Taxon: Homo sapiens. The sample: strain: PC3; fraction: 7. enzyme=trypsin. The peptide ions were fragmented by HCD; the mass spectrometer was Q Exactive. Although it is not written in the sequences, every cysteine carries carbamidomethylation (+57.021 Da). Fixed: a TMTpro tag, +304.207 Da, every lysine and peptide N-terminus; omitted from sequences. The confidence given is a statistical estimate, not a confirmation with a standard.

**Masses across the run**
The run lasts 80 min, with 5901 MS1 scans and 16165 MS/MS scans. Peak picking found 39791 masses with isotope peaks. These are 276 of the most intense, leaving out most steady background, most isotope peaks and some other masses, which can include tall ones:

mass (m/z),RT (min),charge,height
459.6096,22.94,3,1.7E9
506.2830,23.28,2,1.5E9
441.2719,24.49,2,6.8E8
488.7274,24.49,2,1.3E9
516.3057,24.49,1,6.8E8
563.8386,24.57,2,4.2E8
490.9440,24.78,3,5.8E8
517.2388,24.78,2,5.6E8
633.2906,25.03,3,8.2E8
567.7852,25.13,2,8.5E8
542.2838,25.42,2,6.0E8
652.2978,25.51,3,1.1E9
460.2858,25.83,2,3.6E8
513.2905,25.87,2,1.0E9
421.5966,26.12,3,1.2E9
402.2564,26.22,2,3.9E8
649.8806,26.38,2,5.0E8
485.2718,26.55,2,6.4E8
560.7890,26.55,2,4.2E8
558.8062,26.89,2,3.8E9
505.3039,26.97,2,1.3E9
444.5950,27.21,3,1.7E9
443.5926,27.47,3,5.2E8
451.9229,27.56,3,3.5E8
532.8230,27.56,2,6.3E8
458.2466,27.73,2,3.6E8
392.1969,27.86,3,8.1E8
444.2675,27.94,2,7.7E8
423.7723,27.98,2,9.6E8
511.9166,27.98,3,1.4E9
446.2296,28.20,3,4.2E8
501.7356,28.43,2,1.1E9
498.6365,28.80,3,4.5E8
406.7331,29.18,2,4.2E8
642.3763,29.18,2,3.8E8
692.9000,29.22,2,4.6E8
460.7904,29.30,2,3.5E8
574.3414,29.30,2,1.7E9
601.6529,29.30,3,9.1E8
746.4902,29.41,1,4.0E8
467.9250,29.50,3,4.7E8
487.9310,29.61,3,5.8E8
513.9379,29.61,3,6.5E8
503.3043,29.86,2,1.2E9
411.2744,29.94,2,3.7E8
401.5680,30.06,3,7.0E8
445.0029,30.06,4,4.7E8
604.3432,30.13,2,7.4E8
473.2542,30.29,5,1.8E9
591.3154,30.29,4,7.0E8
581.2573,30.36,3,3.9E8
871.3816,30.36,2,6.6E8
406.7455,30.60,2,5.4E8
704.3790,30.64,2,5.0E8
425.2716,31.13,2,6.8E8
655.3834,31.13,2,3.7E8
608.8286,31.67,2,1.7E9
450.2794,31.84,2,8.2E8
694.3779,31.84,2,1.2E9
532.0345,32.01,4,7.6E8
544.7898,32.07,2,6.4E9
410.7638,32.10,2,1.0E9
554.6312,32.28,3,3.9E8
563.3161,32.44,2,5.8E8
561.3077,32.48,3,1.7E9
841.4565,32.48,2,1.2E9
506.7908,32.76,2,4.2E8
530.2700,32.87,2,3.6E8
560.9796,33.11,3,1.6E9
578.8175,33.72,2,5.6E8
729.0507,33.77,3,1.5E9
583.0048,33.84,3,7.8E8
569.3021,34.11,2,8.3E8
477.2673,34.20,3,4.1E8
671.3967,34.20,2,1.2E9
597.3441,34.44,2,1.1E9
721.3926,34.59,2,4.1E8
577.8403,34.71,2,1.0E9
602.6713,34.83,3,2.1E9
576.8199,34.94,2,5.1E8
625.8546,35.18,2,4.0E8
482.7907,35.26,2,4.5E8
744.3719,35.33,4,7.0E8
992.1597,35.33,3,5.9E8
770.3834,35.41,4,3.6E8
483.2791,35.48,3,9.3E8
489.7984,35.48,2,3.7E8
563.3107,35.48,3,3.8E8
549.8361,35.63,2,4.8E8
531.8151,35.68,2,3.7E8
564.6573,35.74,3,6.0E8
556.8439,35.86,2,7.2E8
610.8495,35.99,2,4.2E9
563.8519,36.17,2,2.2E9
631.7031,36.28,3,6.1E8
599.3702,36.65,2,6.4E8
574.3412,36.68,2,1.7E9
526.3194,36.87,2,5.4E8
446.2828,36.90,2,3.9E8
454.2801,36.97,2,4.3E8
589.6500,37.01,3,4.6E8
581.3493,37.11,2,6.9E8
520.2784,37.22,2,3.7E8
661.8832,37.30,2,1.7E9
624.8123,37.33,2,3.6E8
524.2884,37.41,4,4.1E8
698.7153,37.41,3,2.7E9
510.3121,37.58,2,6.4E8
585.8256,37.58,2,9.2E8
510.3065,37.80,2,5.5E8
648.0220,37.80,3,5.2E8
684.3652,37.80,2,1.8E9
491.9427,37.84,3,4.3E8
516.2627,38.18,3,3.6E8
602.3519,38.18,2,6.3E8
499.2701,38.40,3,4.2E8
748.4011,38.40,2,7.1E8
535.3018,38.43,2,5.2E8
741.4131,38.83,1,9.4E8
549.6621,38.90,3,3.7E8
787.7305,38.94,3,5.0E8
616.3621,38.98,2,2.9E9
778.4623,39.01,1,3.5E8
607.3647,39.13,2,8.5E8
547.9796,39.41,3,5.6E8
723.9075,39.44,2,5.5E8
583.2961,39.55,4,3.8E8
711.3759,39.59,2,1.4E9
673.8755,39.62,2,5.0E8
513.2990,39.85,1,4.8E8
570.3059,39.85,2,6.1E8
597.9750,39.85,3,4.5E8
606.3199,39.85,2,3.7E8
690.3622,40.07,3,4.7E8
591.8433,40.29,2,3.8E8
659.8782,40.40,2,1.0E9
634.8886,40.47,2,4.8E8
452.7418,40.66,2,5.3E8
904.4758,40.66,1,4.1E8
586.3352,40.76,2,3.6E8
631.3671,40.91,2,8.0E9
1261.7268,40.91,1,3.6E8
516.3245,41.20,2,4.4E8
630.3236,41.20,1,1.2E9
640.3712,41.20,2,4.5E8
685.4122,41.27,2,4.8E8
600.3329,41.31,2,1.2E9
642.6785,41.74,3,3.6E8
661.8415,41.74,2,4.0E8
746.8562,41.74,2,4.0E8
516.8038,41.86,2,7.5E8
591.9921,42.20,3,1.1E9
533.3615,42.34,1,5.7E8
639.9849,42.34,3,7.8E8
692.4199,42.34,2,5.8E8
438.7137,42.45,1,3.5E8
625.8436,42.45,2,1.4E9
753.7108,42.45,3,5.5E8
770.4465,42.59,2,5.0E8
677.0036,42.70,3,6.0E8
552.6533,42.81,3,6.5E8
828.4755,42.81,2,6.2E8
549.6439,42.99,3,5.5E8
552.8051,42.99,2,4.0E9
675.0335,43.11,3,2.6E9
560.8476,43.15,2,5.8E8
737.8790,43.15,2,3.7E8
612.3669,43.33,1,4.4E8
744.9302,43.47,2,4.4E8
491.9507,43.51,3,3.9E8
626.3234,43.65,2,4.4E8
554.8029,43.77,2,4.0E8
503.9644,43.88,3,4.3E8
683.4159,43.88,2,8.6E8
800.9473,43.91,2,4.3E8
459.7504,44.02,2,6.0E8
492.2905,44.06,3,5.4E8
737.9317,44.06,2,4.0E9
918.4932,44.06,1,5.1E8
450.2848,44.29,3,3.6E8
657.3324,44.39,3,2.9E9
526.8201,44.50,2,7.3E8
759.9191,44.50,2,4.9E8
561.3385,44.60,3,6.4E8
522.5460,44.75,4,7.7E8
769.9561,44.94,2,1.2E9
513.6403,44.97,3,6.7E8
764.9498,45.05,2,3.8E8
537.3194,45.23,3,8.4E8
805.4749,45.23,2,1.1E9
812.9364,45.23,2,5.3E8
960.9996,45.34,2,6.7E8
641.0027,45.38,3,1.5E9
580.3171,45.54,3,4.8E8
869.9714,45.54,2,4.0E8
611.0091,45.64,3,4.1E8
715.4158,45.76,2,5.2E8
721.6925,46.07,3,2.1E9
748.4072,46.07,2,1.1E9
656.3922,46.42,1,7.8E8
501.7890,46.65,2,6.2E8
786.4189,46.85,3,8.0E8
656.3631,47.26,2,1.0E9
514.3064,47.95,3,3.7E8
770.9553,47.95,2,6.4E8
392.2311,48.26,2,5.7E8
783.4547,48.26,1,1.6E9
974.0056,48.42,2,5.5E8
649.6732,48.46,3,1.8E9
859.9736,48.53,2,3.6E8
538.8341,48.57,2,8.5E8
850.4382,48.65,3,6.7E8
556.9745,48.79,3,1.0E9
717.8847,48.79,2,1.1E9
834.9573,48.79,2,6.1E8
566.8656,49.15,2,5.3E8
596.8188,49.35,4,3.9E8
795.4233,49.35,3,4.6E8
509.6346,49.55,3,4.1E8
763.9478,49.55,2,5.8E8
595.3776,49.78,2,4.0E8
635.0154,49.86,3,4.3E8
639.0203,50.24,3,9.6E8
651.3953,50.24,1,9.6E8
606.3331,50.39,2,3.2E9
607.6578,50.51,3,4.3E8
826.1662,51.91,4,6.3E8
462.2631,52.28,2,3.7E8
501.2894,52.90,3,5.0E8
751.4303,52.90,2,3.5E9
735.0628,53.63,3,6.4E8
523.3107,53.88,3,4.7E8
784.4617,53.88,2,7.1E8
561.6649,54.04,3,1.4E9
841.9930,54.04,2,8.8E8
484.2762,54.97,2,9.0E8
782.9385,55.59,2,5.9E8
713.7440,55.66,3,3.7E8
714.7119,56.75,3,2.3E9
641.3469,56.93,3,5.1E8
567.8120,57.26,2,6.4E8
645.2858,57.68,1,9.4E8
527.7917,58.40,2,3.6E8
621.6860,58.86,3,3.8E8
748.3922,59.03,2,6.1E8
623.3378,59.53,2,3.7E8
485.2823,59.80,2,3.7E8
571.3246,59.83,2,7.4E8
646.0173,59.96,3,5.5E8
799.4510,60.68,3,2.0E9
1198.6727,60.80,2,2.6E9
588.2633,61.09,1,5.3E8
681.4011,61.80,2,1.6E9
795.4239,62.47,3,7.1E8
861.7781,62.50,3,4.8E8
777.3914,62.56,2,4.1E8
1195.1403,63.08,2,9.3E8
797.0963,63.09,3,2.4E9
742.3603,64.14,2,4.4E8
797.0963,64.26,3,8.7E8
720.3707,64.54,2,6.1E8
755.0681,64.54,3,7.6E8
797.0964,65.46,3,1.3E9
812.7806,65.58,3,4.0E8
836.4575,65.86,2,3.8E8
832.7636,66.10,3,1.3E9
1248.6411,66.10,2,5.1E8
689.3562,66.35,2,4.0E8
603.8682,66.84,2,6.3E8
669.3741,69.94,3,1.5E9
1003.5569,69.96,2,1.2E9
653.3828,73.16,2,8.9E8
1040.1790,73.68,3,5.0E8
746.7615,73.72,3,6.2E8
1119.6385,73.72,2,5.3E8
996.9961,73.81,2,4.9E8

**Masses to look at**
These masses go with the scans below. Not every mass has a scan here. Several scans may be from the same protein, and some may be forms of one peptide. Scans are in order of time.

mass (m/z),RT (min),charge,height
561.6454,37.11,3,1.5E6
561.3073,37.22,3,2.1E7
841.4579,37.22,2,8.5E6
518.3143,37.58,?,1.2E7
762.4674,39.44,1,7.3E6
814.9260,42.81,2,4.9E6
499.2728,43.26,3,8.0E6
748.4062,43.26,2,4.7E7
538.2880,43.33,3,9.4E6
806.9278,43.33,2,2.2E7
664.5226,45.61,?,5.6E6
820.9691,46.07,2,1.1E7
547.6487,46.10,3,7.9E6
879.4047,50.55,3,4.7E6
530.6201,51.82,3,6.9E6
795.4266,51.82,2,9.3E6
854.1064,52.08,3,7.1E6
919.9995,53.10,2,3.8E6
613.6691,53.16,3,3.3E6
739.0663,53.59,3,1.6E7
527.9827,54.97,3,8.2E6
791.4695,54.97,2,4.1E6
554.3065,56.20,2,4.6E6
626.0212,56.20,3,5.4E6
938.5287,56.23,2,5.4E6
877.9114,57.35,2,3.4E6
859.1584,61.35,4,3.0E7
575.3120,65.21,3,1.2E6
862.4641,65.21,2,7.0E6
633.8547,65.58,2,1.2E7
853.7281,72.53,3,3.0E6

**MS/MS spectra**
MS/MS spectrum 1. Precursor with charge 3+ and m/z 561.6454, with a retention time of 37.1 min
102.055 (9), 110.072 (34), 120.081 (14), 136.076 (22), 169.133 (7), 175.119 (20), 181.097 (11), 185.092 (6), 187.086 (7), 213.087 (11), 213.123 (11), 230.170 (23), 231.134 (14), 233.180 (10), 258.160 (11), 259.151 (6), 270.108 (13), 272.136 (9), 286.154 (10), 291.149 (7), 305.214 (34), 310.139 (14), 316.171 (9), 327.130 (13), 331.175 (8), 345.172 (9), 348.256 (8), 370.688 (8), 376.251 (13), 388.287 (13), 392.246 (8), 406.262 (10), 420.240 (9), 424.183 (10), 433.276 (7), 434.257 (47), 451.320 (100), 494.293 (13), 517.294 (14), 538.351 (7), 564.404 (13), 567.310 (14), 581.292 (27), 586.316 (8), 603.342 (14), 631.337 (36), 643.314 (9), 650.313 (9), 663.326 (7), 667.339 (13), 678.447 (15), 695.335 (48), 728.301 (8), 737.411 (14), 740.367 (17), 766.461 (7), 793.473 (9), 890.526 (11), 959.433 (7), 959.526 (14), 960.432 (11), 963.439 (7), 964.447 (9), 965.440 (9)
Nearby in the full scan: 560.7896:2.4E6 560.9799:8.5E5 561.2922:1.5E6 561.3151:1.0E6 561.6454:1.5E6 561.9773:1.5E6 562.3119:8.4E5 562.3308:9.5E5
Fragment annotation:
451.320: y(1)
695.335: b(3)
434.257: b(1)
631.337: b(3)-CH4SO
305.214: cleaved tag
581.292: b(2)
678.447: y(3)
310.139: int PPD
517.294: b(2)-CH4SO
494.293: y(6)(2+)
564.404: y(2)
327.130: int PDN
667.339: a(3)
890.526: y(5)
406.262: a(1)
424.183: int NPPD
793.473: y(4)
102.055: imm(E)
Hits: {"EM[Oxidation]NPPDNIK isolated at M+1": "90%"}

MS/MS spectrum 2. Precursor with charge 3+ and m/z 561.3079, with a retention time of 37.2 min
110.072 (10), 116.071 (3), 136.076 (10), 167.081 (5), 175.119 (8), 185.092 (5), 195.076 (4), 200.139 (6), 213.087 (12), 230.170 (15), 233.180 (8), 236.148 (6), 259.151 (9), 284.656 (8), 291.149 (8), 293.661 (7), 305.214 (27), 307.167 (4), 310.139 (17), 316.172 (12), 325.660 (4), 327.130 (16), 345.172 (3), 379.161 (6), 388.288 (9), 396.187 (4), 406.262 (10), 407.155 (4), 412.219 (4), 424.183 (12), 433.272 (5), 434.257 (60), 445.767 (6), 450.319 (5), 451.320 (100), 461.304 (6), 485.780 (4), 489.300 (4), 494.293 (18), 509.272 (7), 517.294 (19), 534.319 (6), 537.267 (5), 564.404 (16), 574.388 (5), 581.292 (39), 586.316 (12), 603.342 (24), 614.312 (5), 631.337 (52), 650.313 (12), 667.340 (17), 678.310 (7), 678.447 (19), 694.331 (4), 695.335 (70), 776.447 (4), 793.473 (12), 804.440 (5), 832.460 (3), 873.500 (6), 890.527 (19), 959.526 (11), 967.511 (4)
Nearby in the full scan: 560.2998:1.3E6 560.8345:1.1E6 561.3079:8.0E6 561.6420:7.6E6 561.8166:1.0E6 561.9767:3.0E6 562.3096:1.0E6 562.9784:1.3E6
Fragment annotation:
451.320: y(1)
695.335: b(3)
434.257: b(1)
631.337: b(3)-CH4SO
581.292: b(2)
305.214: cleaved tag
517.294: b(2)-CH4SO
890.527: y(5)
678.447: y(3)
494.293: y(6)(2+)
310.139: int PPD
667.340: a(3)
564.404: y(2)
327.130: int PDN
213.087: int PD
424.183: int NPPD
793.473: y(4)
406.262: a(1)
678.310: b(3)-NH3
873.500: y(5)-NH3
445.767: y(5)(2+)
537.267: int PPDNI
185.092: int PD-CO
485.780: y(6)-NH3(2+)
776.447: y(4)-NH3
Hits: {"EM[Oxidation]NPPDNIK": "99%"}

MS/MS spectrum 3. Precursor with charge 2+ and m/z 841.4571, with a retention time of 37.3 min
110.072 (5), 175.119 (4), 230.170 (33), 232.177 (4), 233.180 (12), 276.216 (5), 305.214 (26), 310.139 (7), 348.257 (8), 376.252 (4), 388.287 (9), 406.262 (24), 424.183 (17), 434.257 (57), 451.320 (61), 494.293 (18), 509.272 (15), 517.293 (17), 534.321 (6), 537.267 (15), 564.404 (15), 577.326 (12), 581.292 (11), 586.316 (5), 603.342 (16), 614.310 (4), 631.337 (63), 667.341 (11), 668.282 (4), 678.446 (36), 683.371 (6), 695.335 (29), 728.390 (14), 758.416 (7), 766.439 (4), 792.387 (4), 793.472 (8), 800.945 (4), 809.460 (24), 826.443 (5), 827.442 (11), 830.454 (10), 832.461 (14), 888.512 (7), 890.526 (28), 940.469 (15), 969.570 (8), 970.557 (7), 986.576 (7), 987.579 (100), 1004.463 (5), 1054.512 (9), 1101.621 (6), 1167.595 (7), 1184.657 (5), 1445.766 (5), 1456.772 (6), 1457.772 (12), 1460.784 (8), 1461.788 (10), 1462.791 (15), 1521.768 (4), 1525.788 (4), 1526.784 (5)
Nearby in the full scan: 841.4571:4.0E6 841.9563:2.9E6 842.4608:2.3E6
The same neutral mass as scan 2, in a different charge state and at about the same time. Recurring here: that scan's b(2), b(3), y(1), y(2), y(3), y(4), y(5) and y(6)(2+).
Fragment annotation:
987.579: y(6)
631.337: b(3)-CH4SO
451.320: y(1)
434.257: b(1)
678.446: y(3)
695.335: b(3)
890.526: y(5)
305.214: cleaved tag
809.460: prec-CH4SO(2+)
406.262: a(1)
494.293: y(6)(2+)
424.183: int NPPD
517.293: b(2)-CH4SO
564.404: y(2)
940.469: b(6)-CH4SO
537.267: int PPDNI
728.390: b(4)-CH4SO
667.341: a(3)
581.292: b(2)
1054.512: b(7)-CH4SO
969.570: y(6)-H2O
793.472: y(4)
310.139: int PPD
970.557: y(6)-NH3
1167.595: b(8)-CH4SO
1101.621: y(7)
1184.657: y(8)-CH4SO
1004.463: b(6)
792.387: b(4)
Hits: {"EM[Oxidation]NPPDNIK": "99%"}

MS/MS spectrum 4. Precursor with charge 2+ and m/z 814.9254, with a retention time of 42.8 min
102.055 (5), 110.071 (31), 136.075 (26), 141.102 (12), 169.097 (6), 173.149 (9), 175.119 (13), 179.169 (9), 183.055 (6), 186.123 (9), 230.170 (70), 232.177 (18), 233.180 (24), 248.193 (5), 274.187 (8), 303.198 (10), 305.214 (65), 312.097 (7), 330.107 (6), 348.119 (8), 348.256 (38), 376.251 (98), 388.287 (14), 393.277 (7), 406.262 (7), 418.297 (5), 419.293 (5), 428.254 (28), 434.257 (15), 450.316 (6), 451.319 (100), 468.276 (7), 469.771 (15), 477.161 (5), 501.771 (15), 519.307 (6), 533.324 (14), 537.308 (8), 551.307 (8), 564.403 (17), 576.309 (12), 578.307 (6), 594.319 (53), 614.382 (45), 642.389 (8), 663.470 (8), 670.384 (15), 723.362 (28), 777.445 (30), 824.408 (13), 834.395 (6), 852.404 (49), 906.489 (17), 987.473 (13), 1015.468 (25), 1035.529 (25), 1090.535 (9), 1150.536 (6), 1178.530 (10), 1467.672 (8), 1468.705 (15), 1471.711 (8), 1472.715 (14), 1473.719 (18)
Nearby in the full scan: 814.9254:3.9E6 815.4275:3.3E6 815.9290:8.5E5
Fragment annotation:
451.319: y(1)
376.251: b(1)
305.214: cleaved tag
594.319: b(2)
852.404: b(4)
614.382: y(2)
348.256: a(1)
777.445: y(3)
723.362: b(3)
136.075: imm(Y)
1035.529: y(5)
1015.468: b(5)
906.489: y(4)
824.408: a(4)
987.473: a(5)
576.309: b(2)-H2O
1178.530: b(6)
348.119: int W[Dioxidation]E
1150.536: a(6)
330.107: int W[Dioxidation]E-H2O
834.395: b(4)-H2O
477.161: int W[Dioxidation]EE
102.055: imm(E)
Hits: {"AW[Dioxidation]EEYYK": "90%"}

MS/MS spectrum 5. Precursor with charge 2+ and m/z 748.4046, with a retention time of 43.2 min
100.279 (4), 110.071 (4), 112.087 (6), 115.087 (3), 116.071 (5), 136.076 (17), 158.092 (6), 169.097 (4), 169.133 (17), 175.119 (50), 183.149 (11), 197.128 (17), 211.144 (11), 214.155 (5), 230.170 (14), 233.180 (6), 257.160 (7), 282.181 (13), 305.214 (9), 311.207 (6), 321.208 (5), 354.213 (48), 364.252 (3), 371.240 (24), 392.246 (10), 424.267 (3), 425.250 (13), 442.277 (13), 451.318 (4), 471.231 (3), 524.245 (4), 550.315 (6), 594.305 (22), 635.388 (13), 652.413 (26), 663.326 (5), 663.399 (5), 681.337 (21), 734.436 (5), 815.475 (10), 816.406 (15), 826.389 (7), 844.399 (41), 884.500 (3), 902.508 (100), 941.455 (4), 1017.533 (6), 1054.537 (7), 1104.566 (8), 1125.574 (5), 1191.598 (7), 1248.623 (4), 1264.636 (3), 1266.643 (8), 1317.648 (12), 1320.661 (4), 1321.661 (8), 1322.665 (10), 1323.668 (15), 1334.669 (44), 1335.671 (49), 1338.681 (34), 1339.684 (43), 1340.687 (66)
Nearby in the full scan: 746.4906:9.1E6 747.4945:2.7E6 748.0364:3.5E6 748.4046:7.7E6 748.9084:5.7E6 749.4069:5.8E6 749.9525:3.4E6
Fragment annotation:
902.508: y(8)
175.119: y(1)
354.213: y(3)-NH3
844.399: b(5)
652.413: y(6)
371.240: y(3)
594.305: b(3)
681.337: b(4)
197.128: int PV
136.076: imm(Y)
169.133: int PV-CO
816.406: a(5)
425.250: y(4)-NH3
282.181: int PLA
442.277: y(4)
635.388: y(6)-NH3
183.149: int PL-CO
211.144: int PL
392.246: b(1)
815.475: y(7)
305.214: cleaved tag
1104.566: y(10)
1054.537: b(7)
257.160: y(2)-NH3
826.389: b(5)-H2O
1017.533: y(9)
158.092: y(1)-NH3
112.087: imm(R-NH3)
1125.574: b(8)
663.326: b(4)-H2O
941.455: b(6)
169.097: int AP
424.267: y(4)-H2O
364.252: a(1)
884.500: y(8)-H2O
Hits: {"SSDSYPLAPVR": "99%"}

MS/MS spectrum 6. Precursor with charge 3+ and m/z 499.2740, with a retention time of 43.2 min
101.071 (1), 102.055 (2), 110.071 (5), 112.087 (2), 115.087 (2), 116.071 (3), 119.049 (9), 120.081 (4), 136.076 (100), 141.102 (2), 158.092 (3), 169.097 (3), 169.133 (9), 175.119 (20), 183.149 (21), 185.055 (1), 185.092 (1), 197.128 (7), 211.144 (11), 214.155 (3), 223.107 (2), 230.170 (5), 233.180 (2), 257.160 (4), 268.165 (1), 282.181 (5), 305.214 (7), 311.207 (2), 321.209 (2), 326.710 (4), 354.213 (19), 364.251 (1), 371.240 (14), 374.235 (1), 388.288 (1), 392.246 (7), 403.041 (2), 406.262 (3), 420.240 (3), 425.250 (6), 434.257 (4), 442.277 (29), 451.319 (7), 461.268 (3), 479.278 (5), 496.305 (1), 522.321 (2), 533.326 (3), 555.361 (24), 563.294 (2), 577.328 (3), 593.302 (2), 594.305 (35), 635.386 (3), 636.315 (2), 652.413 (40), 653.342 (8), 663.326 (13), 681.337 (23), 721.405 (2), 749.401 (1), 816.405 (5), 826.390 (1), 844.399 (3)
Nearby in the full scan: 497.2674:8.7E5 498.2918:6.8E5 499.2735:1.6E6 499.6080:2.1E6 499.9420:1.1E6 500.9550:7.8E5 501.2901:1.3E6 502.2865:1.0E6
The same neutral mass as scan 5, at another charge and at about the same time. Shared peaks include that scan's b(1), b(3), b(4), b(5), y(1), y(3), y(4) and y(6).
Fragment annotation:
136.076: imm(Y)
652.413: y(6)
594.305: b(3)
442.277: y(4)
555.361: y(5)
681.337: b(4)
183.149: int PL-CO
175.119: y(1)
354.213: y(3)-NH3
371.240: y(3)
663.326: b(4)-H2O
211.144: int PL
169.133: int PV-CO
653.342: a(4)
197.128: int PV
305.214: cleaved tag
392.246: b(1)
425.250: y(4)-NH3
282.181: int PLA
816.405: a(5)
479.278: b(2)
257.160: y(2)-NH3
326.710: y(6)(2+)
844.399: b(5)
169.097: int AP
158.092: y(1)-NH3
461.268: b(2)-H2O
635.386: y(6)-NH3
141.102: int AP-CO
112.087: imm(R-NH3)
268.165: int APV
364.251: a(1)
826.390: b(5)-H2O
Hits: {"SSDSYPLAPVR": "99%"}

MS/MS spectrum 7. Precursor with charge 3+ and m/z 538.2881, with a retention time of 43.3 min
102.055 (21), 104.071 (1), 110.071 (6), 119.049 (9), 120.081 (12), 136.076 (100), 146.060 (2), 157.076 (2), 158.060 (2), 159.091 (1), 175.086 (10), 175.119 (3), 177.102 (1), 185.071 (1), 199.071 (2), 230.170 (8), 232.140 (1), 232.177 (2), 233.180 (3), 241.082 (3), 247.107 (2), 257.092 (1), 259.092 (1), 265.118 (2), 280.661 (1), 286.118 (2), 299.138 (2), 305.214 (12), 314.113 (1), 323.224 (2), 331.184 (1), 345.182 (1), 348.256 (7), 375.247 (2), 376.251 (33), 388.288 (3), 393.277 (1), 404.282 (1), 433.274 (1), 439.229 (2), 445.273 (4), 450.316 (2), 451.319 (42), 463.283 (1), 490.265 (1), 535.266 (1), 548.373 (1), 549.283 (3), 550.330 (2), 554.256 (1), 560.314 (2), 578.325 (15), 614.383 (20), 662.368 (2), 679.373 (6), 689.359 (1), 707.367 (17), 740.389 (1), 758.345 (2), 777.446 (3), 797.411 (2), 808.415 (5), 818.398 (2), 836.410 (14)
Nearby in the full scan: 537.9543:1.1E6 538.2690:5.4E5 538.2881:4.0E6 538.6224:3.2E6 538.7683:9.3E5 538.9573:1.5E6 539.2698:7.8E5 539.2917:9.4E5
Relative to scan 4, the neutral mass is about 15.99 Da lighter. Recurring here: that scan's b(1), y(1), y(2) and y(3). Moved by the same mass: that scan's b(2) to 578.325, b(3) to 707.367, b(4) to 836.410.
Fragment annotation:
136.076: imm(Y)
451.319: y(1)
376.251: b(1)
102.055: imm(E)
614.383: y(2)
707.367: b(3)
578.325: b(2)
836.410: b(4)
305.214: cleaved tag
348.256: a(1)
679.373: a(3)
808.415: a(4)
241.082: int EE-H2O
777.446: y(3)
550.330: a(2)
560.314: b(2)-H2O
818.398: b(4)-H2O
259.092: int EE
159.091: imm(W)
689.359: b(3)-H2O
Hits: {"AW[Oxidation]EEYYK": "90%"}

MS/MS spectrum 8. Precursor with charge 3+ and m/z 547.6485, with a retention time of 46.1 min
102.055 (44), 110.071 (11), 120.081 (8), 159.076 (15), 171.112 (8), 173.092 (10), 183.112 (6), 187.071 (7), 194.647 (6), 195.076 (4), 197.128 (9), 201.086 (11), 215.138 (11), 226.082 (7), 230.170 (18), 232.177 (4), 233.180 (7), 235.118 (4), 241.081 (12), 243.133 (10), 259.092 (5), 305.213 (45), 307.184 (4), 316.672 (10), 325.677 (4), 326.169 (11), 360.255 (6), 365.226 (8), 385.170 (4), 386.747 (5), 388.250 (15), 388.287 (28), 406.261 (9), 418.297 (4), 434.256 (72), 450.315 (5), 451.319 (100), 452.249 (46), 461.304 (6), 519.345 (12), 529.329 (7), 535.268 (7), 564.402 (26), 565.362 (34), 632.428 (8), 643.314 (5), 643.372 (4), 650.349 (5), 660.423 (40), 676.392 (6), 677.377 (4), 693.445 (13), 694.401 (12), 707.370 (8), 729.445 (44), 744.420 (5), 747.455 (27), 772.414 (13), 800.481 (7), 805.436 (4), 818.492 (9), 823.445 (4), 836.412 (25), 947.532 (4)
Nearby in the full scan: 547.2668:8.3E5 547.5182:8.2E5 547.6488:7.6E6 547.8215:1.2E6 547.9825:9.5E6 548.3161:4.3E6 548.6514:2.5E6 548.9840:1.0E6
Fragment annotation:
451.319: y(1)
434.256: b(1)
305.213: cleaved tag
729.445: b(4)-H2O
102.055: imm(E)
660.423: b(3)
565.362: y(2)
747.455: b(4)
159.076: int SA
694.401: y(3)
241.081: int EE-H2O
519.345: a(2)
201.086: int AE
173.092: int AE-CO
818.492: b(5)
406.261: a(1)
632.428: a(3)
800.481: b(5)-H2O
529.329: b(2)-H2O
676.392: y(3)-H2O
259.092: int EE
805.436: y(4)-H2O
823.445: y(4)
947.532: b(6)
677.377: y(3)-NH3
Hits: {"ELLSAEENK": "99%"}

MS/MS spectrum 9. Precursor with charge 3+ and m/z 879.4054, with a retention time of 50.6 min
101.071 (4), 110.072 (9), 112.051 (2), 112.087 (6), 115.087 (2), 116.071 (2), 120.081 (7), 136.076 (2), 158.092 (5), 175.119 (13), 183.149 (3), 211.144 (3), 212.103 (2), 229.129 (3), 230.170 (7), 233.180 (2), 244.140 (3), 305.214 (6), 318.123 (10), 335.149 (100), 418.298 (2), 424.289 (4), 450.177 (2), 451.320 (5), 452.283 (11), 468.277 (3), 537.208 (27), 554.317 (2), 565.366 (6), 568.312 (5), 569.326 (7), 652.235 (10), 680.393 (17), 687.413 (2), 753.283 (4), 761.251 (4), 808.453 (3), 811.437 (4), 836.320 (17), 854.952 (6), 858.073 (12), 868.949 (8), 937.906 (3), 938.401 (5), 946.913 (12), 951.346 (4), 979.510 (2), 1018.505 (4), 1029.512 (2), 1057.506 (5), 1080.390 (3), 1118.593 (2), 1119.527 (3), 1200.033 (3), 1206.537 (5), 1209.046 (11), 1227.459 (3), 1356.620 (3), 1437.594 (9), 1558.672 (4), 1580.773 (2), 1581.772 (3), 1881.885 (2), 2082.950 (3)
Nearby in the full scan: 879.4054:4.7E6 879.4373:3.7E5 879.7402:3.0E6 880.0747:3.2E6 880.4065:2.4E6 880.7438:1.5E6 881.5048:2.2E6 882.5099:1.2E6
Fragment annotation:
335.149: y(2)
537.208: y(4)
680.393: b(3)
836.320: y(7)-CH4SO
175.119: y(1)
858.073: prec-CH4SO(3+)
452.283: b(1)
318.123: y(2)-NH3
652.235: y(5)
1437.594: y(12)-CH4SO
868.949: b(12)(2+)
120.081: imm(F)
305.214: cleaved tag
565.366: b(2)
112.087: imm(R-NH3)
158.092: y(1)-NH3
568.312: b(7)(2+)
753.283: y(6)
424.289: a(1)
951.346: y(8)-CH4SO
101.071: imm(Q)
811.437: b(11)(2+)
183.149: int PL-CO
808.453: b(4)
1227.459: y(10)-CH4SO
211.144: int PL
1080.390: y(9)-CH4SO
450.177: y(3)
979.510: b(6)
1118.593: b(7)-NH3
Hits: {"FIDQGNRPLFEDM[Oxidation]TDSDCR": "99%"}

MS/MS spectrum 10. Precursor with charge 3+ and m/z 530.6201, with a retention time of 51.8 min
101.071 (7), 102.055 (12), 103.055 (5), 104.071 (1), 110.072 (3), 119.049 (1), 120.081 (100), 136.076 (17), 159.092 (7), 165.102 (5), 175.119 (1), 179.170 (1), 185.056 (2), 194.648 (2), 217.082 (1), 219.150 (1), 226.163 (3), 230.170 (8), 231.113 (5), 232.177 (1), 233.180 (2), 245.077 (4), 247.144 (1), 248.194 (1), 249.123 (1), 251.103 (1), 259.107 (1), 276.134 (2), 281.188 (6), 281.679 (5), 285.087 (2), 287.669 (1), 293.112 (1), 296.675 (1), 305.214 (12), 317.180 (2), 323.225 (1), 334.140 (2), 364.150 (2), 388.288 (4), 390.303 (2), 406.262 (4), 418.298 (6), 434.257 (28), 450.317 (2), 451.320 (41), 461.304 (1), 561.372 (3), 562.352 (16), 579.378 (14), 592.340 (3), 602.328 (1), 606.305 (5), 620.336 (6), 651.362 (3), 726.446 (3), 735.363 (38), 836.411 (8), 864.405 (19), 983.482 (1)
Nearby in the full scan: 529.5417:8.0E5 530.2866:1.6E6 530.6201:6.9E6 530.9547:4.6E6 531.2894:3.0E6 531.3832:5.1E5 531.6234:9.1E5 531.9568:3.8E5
Fragment annotation:
120.081: imm(F)
451.320: y(1)
735.363: b(3)
434.257: b(1)
864.405: b(4)
562.352: y(2)-NH3
579.378: y(2)
102.055: imm(E)
305.214: cleaved tag
836.411: a(4)
159.092: imm(W)
101.071: imm(Q)
620.336: b(2)
281.679: y(2)-NH3(2+)
406.262: a(1)
245.077: int DE
592.340: a(2)
226.163: y(1)(2+)
726.446: y(3)
276.134: int FQ
217.082: int DE-CO
602.328: b(2)-H2O
Hits: {"EWDEFQK": "99%"}

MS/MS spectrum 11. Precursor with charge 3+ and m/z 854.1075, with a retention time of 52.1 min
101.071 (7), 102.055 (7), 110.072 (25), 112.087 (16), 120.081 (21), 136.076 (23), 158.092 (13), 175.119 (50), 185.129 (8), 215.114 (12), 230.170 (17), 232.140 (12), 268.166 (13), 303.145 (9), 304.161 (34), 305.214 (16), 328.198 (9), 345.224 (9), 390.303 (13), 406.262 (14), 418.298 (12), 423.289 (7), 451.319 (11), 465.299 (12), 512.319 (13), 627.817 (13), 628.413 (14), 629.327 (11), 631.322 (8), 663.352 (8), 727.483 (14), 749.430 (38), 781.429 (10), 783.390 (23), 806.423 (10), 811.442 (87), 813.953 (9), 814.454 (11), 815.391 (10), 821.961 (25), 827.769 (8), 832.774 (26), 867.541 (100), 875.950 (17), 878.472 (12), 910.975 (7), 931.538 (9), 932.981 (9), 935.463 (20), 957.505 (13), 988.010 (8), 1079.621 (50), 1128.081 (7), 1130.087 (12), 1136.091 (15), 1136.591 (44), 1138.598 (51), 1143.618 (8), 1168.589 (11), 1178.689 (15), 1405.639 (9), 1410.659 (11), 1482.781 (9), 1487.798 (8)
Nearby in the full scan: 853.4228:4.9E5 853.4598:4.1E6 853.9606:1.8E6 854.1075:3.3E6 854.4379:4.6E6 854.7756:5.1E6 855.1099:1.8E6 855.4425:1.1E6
Fragment annotation:
867.541: y(9)-CH4SO
175.119: y(1)
1079.621: y(11)-CH4SO
749.430: y(14)-CH4SO(2+)
832.774: prec-CH4SO(3+)
136.076: imm(Y)
935.463: b(6)-CH4SO
305.214: cleaved tag
112.087: imm(R-NH3)
1178.689: y(12)-CH4SO
727.483: y(7)
406.262: b(1)
628.413: y(6)
158.092: y(1)-NH3
232.140: y(2)
215.114: y(2)-NH3
465.299: a(2)
806.423: b(5)-CH4SO
781.429: y(14)(2+)
815.391: b(11)(2+)
931.538: y(9)
328.198: y(3)-NH3
345.224: y(3)
1143.618: y(11)
102.055: imm(E)
Hits: {"TSM[Oxidation]TEEYRVPDGM[Oxidation]VGLIIGR": "90%"}

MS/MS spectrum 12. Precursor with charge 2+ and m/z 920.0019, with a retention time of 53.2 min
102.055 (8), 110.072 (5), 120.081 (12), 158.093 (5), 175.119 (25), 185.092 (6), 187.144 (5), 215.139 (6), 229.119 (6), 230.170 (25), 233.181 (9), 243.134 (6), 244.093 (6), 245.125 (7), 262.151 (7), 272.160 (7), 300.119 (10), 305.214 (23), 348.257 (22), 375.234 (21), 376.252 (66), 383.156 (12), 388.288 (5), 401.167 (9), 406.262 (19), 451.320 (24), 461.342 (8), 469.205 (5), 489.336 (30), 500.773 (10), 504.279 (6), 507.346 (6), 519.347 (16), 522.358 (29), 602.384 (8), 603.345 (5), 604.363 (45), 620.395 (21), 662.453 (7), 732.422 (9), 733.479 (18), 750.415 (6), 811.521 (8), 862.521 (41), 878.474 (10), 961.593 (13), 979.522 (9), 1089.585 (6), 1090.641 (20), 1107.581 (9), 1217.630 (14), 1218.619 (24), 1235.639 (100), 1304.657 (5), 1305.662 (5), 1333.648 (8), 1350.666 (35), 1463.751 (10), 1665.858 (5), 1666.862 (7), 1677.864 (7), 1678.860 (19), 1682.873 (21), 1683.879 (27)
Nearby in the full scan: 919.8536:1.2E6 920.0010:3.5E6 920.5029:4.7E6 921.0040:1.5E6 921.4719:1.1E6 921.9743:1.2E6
Fragment annotation:
1235.639: y(11)
376.252: b(1)
604.363: b(3)
1350.666: y(12)
489.336: b(2)
175.119: y(1)
1218.619: y(11)-NH3
305.214: cleaved tag
348.257: a(1)
375.234: y(3)
1217.630: y(11)-H2O
120.081: imm(F)
878.474: y(8)
1463.751: y(13)
732.422: b(4)
1107.581: y(10)
979.522: y(9)
461.342: a(2)
1333.648: y(12)-NH3
102.055: imm(E)
262.151: y(2)
245.125: y(2)-NH3
215.139: int EI-CO
244.093: int N[Deamidated]Q
1089.585: b(8)
504.279: y(4)
229.119: int IN[Deamidated]
750.415: y(6)
243.134: int EI
158.093: y(1)-NH3
603.345: y(5)
Hits: {"AIN[Deamidated]QQTGAFVEISR": "99%"}

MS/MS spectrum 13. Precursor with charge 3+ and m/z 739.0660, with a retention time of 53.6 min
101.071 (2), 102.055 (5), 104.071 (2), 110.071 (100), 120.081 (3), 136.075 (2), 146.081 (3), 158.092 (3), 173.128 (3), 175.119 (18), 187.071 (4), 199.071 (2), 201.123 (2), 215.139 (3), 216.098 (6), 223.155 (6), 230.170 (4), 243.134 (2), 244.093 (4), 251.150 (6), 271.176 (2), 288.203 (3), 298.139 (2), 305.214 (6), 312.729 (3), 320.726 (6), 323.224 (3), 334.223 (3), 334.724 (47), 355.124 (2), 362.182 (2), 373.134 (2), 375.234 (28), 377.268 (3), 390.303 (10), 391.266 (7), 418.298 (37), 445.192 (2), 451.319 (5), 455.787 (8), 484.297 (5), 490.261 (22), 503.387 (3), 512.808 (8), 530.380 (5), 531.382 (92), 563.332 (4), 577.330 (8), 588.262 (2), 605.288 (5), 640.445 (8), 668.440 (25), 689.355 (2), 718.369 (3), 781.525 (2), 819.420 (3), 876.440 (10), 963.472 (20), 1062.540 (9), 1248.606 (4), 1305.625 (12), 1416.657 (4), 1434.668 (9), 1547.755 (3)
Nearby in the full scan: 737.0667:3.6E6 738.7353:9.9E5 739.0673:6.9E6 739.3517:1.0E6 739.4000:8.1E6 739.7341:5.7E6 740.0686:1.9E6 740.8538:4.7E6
Fragment annotation:
110.071: imm(H)
531.382: b(2)
334.724: b(3)(2+)
418.298: b(1)
375.234: y(3)
668.440: b(3)
490.261: y(4)
963.472: y(9)
175.119: y(1)
1305.625: y(13)
876.440: y(8)
390.303: a(1)
1434.668: y(14)
1062.540: y(10)
455.787: b(5)(2+)
577.330: b(8)(2+)
640.445: a(3)
512.808: b(7)(2+)
391.266: b(4)(2+)
305.214: cleaved tag
223.155: int LH-CO
251.150: int LH
102.055: imm(E)
484.297: b(6)(2+)
605.288: y(5)
1416.657: y(14)-H2O
187.071: int EG
1248.606: y(12)
244.093: int EGG
503.387: a(2)
215.139: int TI
1547.755: y(15)
158.092: y(1)-NH3
173.128: int SI-CO
288.203: y(2)
718.369: y(6)
819.420: y(7)
588.262: y(5)-NH3
243.134: int IE
271.176: y(2)-NH3
201.123: int SI
445.192: int TIDD
373.134: int EGGE
781.525: b(4)
Hits: {"ILHIEGGEVSGTIDDSIR": "99%"}

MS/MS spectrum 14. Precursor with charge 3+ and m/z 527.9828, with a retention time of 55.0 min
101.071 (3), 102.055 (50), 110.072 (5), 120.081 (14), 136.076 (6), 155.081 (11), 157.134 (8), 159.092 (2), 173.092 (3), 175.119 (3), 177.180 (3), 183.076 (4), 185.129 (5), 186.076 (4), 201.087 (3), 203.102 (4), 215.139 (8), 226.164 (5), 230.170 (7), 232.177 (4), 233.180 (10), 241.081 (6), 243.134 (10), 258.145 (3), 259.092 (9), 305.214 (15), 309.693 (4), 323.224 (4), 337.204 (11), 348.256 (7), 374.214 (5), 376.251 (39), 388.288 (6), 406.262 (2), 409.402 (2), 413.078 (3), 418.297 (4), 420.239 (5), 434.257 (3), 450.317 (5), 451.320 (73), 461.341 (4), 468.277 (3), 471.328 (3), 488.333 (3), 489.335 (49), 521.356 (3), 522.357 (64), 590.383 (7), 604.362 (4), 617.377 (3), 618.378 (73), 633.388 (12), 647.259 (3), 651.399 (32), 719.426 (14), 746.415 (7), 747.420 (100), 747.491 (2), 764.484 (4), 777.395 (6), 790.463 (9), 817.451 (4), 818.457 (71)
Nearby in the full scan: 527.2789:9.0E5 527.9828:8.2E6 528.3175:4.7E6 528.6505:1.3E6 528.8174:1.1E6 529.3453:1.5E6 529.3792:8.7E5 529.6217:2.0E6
Fragment annotation:
747.420: b(4)
451.320: y(1)
618.378: b(3)
818.457: b(5)
522.357: y(2)
102.055: imm(E)
489.335: b(2)
376.251: b(1)
651.399: y(3)
305.214: cleaved tag
719.426: a(4)
633.388: y(3)-H2O
243.134: int LE
790.463: a(5)
259.092: int EE
157.134: int AL-CO
215.139: int LE-CO
590.383: a(3)
348.256: a(1)
241.081: int EE-H2O
185.129: int AL
226.164: y(1)(2+)
764.484: y(4)
461.341: a(2)
183.076: int EA-H2O
201.087: int EA
173.092: int EA-CO
471.328: b(2)-H2O
Hits: {"ALEEALEAK": "99%"}

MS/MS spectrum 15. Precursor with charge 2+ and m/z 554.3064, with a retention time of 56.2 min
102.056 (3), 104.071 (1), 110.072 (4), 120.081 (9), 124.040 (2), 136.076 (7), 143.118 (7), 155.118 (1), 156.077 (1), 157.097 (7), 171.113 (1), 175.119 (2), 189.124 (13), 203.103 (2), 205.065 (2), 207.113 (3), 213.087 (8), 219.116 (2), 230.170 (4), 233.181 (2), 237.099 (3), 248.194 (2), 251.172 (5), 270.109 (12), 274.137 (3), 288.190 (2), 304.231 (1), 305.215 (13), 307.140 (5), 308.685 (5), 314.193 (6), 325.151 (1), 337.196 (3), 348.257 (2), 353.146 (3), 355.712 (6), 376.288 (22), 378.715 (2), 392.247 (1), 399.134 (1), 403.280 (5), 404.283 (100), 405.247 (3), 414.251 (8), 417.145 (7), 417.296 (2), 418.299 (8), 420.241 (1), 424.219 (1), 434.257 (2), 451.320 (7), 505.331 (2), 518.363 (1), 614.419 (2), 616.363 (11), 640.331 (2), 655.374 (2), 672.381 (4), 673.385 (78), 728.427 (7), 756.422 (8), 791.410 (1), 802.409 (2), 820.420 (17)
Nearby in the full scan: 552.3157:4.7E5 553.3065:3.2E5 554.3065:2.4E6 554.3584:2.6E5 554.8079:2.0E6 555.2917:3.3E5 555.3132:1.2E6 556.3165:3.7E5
Fragment annotation:
404.283: b(1)
673.385: b(4)
376.288: a(1)
820.420: b(5)
305.215: cleaved tag
189.124: y(2)
270.109: int PDG
616.363: b(3)
756.422: b(5)-CH4SO
213.087: int PD
417.145: int PDGM[Oxidation]
157.097: int VG
802.409: b(5)-H2O
205.065: int GM[Oxidation]
288.190: y(3)
640.331: y(7)-CH4SO
655.374: b(4)-H2O
171.113: y(2)-H2O
Hits: {"VPDGM[Oxidation]VGL": "98%"}

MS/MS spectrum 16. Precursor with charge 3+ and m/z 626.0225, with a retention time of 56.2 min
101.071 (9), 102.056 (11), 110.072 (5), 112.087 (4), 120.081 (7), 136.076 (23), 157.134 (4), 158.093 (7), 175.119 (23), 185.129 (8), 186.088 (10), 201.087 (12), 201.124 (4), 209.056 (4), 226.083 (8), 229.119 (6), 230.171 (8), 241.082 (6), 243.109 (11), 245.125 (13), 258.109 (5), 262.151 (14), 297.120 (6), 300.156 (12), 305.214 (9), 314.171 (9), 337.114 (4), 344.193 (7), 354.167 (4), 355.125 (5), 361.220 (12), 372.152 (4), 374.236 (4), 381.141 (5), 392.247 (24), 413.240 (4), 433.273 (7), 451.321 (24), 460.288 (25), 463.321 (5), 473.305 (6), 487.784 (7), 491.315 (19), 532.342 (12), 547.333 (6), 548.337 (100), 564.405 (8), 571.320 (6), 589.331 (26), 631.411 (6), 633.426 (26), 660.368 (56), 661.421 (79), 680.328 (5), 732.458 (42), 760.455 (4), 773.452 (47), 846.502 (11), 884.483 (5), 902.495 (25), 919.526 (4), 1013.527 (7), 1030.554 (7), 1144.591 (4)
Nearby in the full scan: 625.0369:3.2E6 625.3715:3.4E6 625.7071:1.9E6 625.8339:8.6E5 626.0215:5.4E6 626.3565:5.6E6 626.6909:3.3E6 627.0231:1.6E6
Fragment annotation:
548.337: b(3)
661.421: b(4)
660.368: y(6)
773.452: y(7)
732.458: b(5)
633.426: a(4)
589.331: y(5)
902.495: y(8)
460.288: y(4)
392.247: b(1)
175.119: y(1)
491.315: b(2)
262.151: y(2)
245.125: y(2)-NH3
361.220: y(3)
201.087: int AE
300.156: int AEV
102.056: imm(E)
243.109: int NQ
846.502: b(6)
186.088: int AN
101.071: imm(Q)
314.171: int ELA
305.214: cleaved tag
185.129: int LA
1030.554: y(9)
158.093: y(1)-NH3
1013.527: y(9)-NH3
344.193: y(3)-NH3
229.119: int EV
571.320: y(5)-H2O
473.305: b(2)-H2O
884.483: y(8)-H2O
463.321: a(2)
258.109: int QE
201.124: int EV-CO
112.087: imm(R-NH3)
372.152: int NQE
413.240: int LAEV
157.134: int LA-CO
1144.591: y(10)
Hits: {"SVGLANQELAEVVSR": "99%"}

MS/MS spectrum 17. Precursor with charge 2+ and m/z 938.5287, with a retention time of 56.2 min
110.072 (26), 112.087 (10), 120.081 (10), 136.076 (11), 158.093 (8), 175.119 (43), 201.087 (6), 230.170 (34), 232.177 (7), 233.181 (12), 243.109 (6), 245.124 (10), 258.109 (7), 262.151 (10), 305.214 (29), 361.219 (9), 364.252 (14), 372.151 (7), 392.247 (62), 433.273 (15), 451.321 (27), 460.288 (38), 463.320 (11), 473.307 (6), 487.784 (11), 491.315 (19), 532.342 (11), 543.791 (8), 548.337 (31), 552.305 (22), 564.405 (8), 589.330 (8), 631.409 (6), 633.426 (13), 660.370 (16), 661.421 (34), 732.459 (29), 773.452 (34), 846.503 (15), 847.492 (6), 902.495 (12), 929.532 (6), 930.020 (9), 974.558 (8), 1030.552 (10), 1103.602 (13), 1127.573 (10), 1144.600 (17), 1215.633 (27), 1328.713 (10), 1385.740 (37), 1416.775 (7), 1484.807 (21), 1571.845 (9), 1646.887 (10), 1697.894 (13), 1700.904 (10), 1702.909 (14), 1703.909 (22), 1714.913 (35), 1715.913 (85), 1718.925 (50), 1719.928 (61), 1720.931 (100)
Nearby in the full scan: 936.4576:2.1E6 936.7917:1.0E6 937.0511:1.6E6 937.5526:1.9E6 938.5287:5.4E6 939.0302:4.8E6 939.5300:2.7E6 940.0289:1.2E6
The same neutral mass as scan 16, in a different charge state and at about the same time. Recurring here: scan 16's y(3), y(4), y(5), y(6), y(7), y(8), y(9) and y(10).
Fragment annotation:
392.247: b(1)
175.119: y(1)
460.288: y(4)
1385.740: y(13)
773.452: y(7)
661.421: b(4)
548.337: b(3)
732.459: b(5)
305.214: cleaved tag
1215.633: y(11)
1484.807: y(14)
491.315: b(2)
1144.600: y(10)
660.370: y(6)
846.503: b(6)
364.252: a(1)
633.426: a(4)
1103.602: b(8)
902.495: y(8)
463.320: a(2)
245.124: y(2)-NH3
1127.573: y(10)-NH3
112.087: imm(R-NH3)
1328.713: y(12)
1030.552: y(9)
262.151: y(2)
361.219: y(3)
930.020: prec-NH3(2+)
158.093: y(1)-NH3
974.558: b(7)
589.330: y(5)
258.109: int QE
372.151: int NQE
1416.775: b(11)
243.109: int NQ
201.087: int AE
473.307: b(2)-H2O
Hits: {"SVGLANQELAEVVSR": "99%"}

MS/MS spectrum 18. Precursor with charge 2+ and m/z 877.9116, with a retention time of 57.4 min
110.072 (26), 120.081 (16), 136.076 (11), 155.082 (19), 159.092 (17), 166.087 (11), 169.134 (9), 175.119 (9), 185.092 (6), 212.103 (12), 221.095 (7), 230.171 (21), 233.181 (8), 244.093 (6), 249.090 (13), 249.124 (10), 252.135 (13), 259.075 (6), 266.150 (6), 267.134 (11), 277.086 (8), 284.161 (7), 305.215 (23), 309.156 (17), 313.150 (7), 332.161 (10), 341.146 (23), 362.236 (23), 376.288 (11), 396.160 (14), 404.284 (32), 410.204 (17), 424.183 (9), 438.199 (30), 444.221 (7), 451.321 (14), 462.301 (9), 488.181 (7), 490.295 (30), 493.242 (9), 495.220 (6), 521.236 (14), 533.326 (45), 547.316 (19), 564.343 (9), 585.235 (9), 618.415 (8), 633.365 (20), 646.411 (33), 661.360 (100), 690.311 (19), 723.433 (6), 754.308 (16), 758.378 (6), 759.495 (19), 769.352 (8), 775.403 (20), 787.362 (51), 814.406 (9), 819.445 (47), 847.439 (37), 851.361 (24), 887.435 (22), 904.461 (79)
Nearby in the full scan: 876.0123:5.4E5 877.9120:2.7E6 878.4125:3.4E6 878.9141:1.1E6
Fragment annotation:
661.360: b(4)
904.461: b(6)
787.362: y(8)-CH4SO
819.445: a(5)
847.439: b(5)
438.199: int PPGGE
490.295: b(2)
851.361: y(8)
305.215: cleaved tag
362.236: b(1)
341.146: int PGGE
887.435: b(6)-NH3
633.365: a(4)
547.316: b(3)
690.311: y(7)-CH4SO
159.092: imm(W)
309.156: int GPPG
754.308: y(7)
120.081: imm(F)
396.160: y(3)-H2O
252.135: int GPP
212.103: int PGG
166.087: y(1)
267.134: y(2)
249.124: y(2)-H2O
462.301: a(2)
585.235: int PPGGEM[Oxidation]
488.181: int PGGEM[Oxidation]
244.093: int GGE
Hits: {"GQGNWGPPGGEM[Oxidation]TF": "95%", "GQGNWGPP[Oxidation]GGEMTF": "5%"}
Too few site-determining ions to place the modification firmly.

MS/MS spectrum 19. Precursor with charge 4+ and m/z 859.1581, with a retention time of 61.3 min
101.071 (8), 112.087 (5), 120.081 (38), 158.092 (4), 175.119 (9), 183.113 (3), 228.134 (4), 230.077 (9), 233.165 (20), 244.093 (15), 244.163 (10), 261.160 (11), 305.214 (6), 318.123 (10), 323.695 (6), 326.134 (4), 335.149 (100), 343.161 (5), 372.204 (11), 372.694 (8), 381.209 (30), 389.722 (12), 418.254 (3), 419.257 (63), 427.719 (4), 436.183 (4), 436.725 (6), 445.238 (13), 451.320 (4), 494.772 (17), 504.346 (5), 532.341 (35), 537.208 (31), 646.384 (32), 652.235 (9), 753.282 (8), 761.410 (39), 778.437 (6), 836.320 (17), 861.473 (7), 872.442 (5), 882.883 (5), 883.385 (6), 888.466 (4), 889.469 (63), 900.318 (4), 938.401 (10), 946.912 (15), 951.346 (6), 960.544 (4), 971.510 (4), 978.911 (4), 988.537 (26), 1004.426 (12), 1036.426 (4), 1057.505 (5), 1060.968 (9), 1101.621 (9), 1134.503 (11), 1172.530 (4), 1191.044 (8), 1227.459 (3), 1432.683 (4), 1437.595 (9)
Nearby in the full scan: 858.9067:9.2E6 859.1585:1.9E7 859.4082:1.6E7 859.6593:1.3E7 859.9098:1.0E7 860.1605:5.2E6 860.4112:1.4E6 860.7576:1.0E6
Fragment annotation:
335.149: y(2)
889.469: b(5)
419.257: b(1)
761.410: b(4)
120.081: imm(F)
532.341: b(2)
646.384: b(3)
537.208: y(4)
988.537: b(6)
233.165: int LF-CO
836.320: y(7)-CH4SO
244.093: int DQ
946.912: y(16)-CH4SO(2+)
1004.426: y(17)-CH4SO(2+)
261.160: int LF
318.123: y(2)-NH3
175.119: y(1)
652.235: y(5)
230.077: int ND
1437.595: y(12)-CH4SO
1101.621: b(7)
101.071: imm(Q)
753.282: y(6)
861.473: a(5)
951.346: y(8)-CH4SO
305.214: cleaved tag
504.346: a(2)
343.161: int LND
112.087: imm(R-NH3)
872.442: b(5)-NH3
960.544: a(6)
978.911: y(16)(2+)
971.510: b(6)-NH3
1036.426: y(17)(2+)
900.318: y(7)
228.134: int LN
158.092: y(1)-NH3
1227.459: y(10)-CH4SO
Hits: {"NLNDQVLFIDQGNRPLFEDM[Oxidation]TDSDCR isolated at M+1": "99%"}

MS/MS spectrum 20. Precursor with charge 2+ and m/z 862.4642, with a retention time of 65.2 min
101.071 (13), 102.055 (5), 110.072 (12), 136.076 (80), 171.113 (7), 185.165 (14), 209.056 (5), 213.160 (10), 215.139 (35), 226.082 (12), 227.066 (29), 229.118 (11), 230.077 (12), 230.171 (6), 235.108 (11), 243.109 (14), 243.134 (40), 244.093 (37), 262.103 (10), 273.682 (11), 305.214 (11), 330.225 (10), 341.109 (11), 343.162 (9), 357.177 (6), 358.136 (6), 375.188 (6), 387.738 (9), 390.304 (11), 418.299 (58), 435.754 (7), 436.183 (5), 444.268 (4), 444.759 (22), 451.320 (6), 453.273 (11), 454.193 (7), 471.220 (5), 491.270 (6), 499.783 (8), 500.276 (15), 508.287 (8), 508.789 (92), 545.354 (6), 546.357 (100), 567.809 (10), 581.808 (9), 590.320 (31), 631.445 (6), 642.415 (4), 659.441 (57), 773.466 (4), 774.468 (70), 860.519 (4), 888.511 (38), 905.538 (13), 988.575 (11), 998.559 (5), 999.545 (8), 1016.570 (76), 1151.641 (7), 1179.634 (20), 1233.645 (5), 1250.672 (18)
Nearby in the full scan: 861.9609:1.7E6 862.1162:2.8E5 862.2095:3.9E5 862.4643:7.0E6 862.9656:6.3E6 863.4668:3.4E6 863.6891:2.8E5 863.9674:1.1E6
Fragment annotation:
546.357: b(2)
136.076: imm(Y)
1016.570: b(6)
774.468: b(4)
418.299: b(1)
659.441: b(3)
243.134: int LE
888.511: b(5)
244.093: y(2)-H2O
215.139: int LE-CO
1179.634: b(7)
1250.672: b(8)
185.165: int VL-CO
243.109: int NQ
101.071: imm(Q)
230.077: int DN
390.304: a(1)
988.575: a(6)
305.214: cleaved tag
235.108: int YA
229.118: int LD
262.103: y(2)
213.160: int VL
343.162: int LDN
999.545: b(6)-NH3
171.113: int AV
1151.641: a(7)
358.136: int DNQ
375.188: y(3)
631.445: a(3)
357.177: y(3)-H2O
1233.645: b(8)-NH3
471.220: int QLDN
102.055: imm(E)
998.559: b(6)-H2O
642.415: b(3)-NH3
860.519: a(5)
Hits: {"LQLDNQYAVLEN": "99%"}

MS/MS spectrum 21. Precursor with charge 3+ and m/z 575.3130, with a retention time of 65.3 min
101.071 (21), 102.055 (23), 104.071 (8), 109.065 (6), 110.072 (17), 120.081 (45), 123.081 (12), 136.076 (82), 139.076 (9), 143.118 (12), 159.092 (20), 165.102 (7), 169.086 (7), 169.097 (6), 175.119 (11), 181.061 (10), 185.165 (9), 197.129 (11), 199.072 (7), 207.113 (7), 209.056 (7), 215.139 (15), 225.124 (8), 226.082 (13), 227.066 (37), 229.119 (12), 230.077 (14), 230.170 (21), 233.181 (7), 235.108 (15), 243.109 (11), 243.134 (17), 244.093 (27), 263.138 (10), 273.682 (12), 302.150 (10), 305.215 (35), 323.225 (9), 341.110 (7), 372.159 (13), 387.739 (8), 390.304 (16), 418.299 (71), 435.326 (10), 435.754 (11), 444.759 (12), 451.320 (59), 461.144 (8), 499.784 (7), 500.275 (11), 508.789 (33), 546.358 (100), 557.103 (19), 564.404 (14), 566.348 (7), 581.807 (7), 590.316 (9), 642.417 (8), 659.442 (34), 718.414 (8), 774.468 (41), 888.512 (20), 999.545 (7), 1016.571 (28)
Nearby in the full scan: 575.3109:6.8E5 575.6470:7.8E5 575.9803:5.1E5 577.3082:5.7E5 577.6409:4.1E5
The same neutral mass as scan 20, in a different charge state and at about the same time. Shared peaks include that scan's b(1), b(2), b(3), b(4), b(5) and b(6).
Fragment annotation:
546.358: b(2)
136.076: imm(Y)
418.299: b(1)
774.468: b(4)
305.215: cleaved tag
659.442: b(3)
1016.571: b(6)
244.093: y(2)-H2O
102.055: imm(E)
101.071: imm(Q)
888.512: b(5)
390.304: a(1)
642.417: b(3)-NH3
999.545: b(6)-NH3
Hits: {"LQLDNQYAVLEN": "99%"}

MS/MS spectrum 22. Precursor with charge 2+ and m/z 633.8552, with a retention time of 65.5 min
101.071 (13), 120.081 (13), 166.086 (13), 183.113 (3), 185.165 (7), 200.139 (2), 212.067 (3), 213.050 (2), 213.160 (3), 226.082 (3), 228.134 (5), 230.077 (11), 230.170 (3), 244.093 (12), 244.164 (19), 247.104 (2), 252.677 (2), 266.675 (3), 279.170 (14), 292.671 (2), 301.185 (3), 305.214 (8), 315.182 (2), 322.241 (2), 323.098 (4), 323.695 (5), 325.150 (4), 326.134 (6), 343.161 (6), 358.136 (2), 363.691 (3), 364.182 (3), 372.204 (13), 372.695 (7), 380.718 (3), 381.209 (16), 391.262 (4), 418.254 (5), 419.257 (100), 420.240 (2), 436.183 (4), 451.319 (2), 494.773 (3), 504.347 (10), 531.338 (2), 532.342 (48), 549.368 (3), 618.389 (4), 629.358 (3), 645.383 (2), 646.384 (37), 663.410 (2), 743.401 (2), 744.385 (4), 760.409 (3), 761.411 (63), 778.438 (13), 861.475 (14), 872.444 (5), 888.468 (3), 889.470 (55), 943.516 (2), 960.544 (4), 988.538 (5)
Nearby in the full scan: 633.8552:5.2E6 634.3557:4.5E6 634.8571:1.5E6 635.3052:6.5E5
Fragment annotation:
419.257: b(1)
761.411: b(4)
889.470: b(5)
532.342: b(2)
646.384: b(3)
279.170: y(2)
861.475: a(5)
120.081: imm(F)
166.086: y(1)
101.071: imm(Q)
244.093: int DQ
230.077: int ND
504.347: a(2)
305.214: cleaved tag
185.165: int VL-CO
343.161: int LND
872.444: b(5)-NH3
228.134: int LN
988.538: b(6)
744.385: b(4)-NH3
618.389: a(3)
391.262: a(1)
960.544: a(6)
629.358: b(3)-NH3
213.160: int VL
358.136: int NDQ
200.139: int LN-CO
743.401: b(4)-H2O
Hits: {"NLNDQVLF": "99%"}

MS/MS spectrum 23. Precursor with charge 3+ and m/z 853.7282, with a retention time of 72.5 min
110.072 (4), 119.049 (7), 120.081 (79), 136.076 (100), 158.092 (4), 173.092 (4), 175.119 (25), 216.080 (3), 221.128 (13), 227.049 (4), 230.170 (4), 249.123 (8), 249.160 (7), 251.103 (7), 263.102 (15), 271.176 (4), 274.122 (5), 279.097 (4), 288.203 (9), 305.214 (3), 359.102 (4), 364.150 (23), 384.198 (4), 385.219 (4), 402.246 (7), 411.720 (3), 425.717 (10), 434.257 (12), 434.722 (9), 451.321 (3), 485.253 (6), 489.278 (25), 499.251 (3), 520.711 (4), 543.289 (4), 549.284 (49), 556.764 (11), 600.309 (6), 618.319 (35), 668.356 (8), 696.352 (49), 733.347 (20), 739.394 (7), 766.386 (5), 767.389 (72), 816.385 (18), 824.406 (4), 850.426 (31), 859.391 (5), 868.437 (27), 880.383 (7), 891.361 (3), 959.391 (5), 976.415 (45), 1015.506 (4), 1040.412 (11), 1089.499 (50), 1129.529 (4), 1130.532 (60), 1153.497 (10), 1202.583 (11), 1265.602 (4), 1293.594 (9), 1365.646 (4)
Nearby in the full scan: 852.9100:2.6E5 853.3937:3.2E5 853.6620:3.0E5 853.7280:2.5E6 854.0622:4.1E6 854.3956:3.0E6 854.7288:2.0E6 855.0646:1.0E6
Fragment annotation:
136.076: imm(Y)
120.081: imm(F)
767.389: b(4)
1130.532: b(7)
1089.499: y(9)-CH4SO
696.352: b(3)
549.284: b(2)
976.415: y(8)-CH4SO
618.319: y(5)
850.426: b(5)-H2O
868.437: b(5)
175.119: y(1)
489.278: y(4)
364.150: int TFD
733.347: y(6)
816.385: y(7)-CH4SO
263.102: int DF
221.128: int TF-CO
434.257: b(1)
1040.412: y(8)
1202.583: y(10)-CH4SO
1153.497: y(9)
1293.594: b(8)
288.203: y(2)
249.123: int TF
668.356: a(3)
880.383: y(7)
402.246: y(3)
739.394: a(4)
251.103: int DY-CO
600.309: y(5)-H2O
274.122: int LC
1265.602: a(8)
1365.646: y(11)-CH4SO
271.176: y(2)-NH3
520.711: y(8)(2+)
158.092: y(1)-NH3
385.219: y(3)-NH3
279.097: int DY
173.092: int AT
1015.506: b(6)
305.214: cleaved tag
Hits: {"EDFATFDYILCM[Oxidation]DESNLR": "99%"}

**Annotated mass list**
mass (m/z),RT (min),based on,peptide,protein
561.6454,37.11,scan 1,EM[Oxidation]NPPDNIK isolated at M+1,IL18
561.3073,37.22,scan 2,EM[Oxidation]NPPDNIK,IL18
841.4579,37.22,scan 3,EM[Oxidation]NPPDNIK,IL18
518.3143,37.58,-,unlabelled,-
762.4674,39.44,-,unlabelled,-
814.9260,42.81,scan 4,AW[Dioxidation]EEYYK,KHSRP (or a close relative)
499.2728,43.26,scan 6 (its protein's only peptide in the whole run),SSDSYPLAPVR,ARHGAP29 (rests on one peptide)
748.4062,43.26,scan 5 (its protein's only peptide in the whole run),SSDSYPLAPVR,ARHGAP29 (rests on one peptide)
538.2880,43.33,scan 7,AW[Oxidation]EEYYK,KHSRP (or a close relative)
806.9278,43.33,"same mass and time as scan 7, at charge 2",AW[Oxidation]EEYYK,KHSRP (or a close relative)
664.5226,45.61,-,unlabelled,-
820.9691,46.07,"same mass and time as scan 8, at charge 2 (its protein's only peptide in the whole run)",ELLSAEENK,SLTM (rests on one peptide)
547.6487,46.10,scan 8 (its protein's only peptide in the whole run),ELLSAEENK,SLTM (rests on one peptide)
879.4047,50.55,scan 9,FIDQGNRPLFEDM[Oxidation]TDSDCR,IL18
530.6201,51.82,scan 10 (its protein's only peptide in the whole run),EWDEFQK,ZNF830 (rests on one peptide)
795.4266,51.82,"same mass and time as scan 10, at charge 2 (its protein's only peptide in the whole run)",EWDEFQK,ZNF830 (rests on one peptide)
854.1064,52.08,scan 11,TSM[Oxidation]TEEYRVPDGM[Oxidation]VGLIIGR,KHSRP
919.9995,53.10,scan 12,AIN[Deamidated]QQTGAFVEISR,KHSRP
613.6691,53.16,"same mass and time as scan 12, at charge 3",AIN[Deamidated]QQTGAFVEISR,KHSRP
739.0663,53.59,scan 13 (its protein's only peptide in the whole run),ILHIEGGEVSGTIDDSIR,GNE (rests on one peptide)
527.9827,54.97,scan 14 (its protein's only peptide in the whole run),ALEEALEAK,MYH10 (or a close relative) (rests on one peptide)
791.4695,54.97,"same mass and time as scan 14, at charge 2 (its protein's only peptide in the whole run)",ALEEALEAK,MYH10 (or a close relative) (rests on one peptide)
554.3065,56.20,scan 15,VPDGM[Oxidation]VGL,KHSRP
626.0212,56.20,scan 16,SVGLANQELAEVVSR,ARG2
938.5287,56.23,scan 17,SVGLANQELAEVVSR,ARG2
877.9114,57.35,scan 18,GQGNWGPPGGEM[Oxidation]TF (site uncertain),KHSRP
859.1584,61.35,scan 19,NLNDQVLFIDQGNRPLFEDM[Oxidation]TDSDCR isolated at M+1,IL18
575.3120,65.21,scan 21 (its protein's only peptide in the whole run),LQLDNQYAVLEN,CDV3 (rests on one peptide)
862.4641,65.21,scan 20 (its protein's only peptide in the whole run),LQLDNQYAVLEN,CDV3 (rests on one peptide)
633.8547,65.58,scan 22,NLNDQVLF,IL18
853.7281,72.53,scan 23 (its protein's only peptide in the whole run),EDFATFDYILCM[Oxidation]DESNLR,ACP1 (rests on one peptide)

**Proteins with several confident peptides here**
- Scans 1, 2, 3, 9, 19 and 22: 4 peptides of Interleukin-18 (IL18, Q14116). These scans cover residues 50-75 and 121-129 of its 193 residues.
- Scans 4, 7, 11, 12, 15 and 18: 5 peptides of Far upstream element-binding protein 2 (KHSRP, Q92945). These scans cover residues 143-162, 416-429, 449-462 and 621-627 of its 711 residues. 1 of the peptides could also come from a close relative.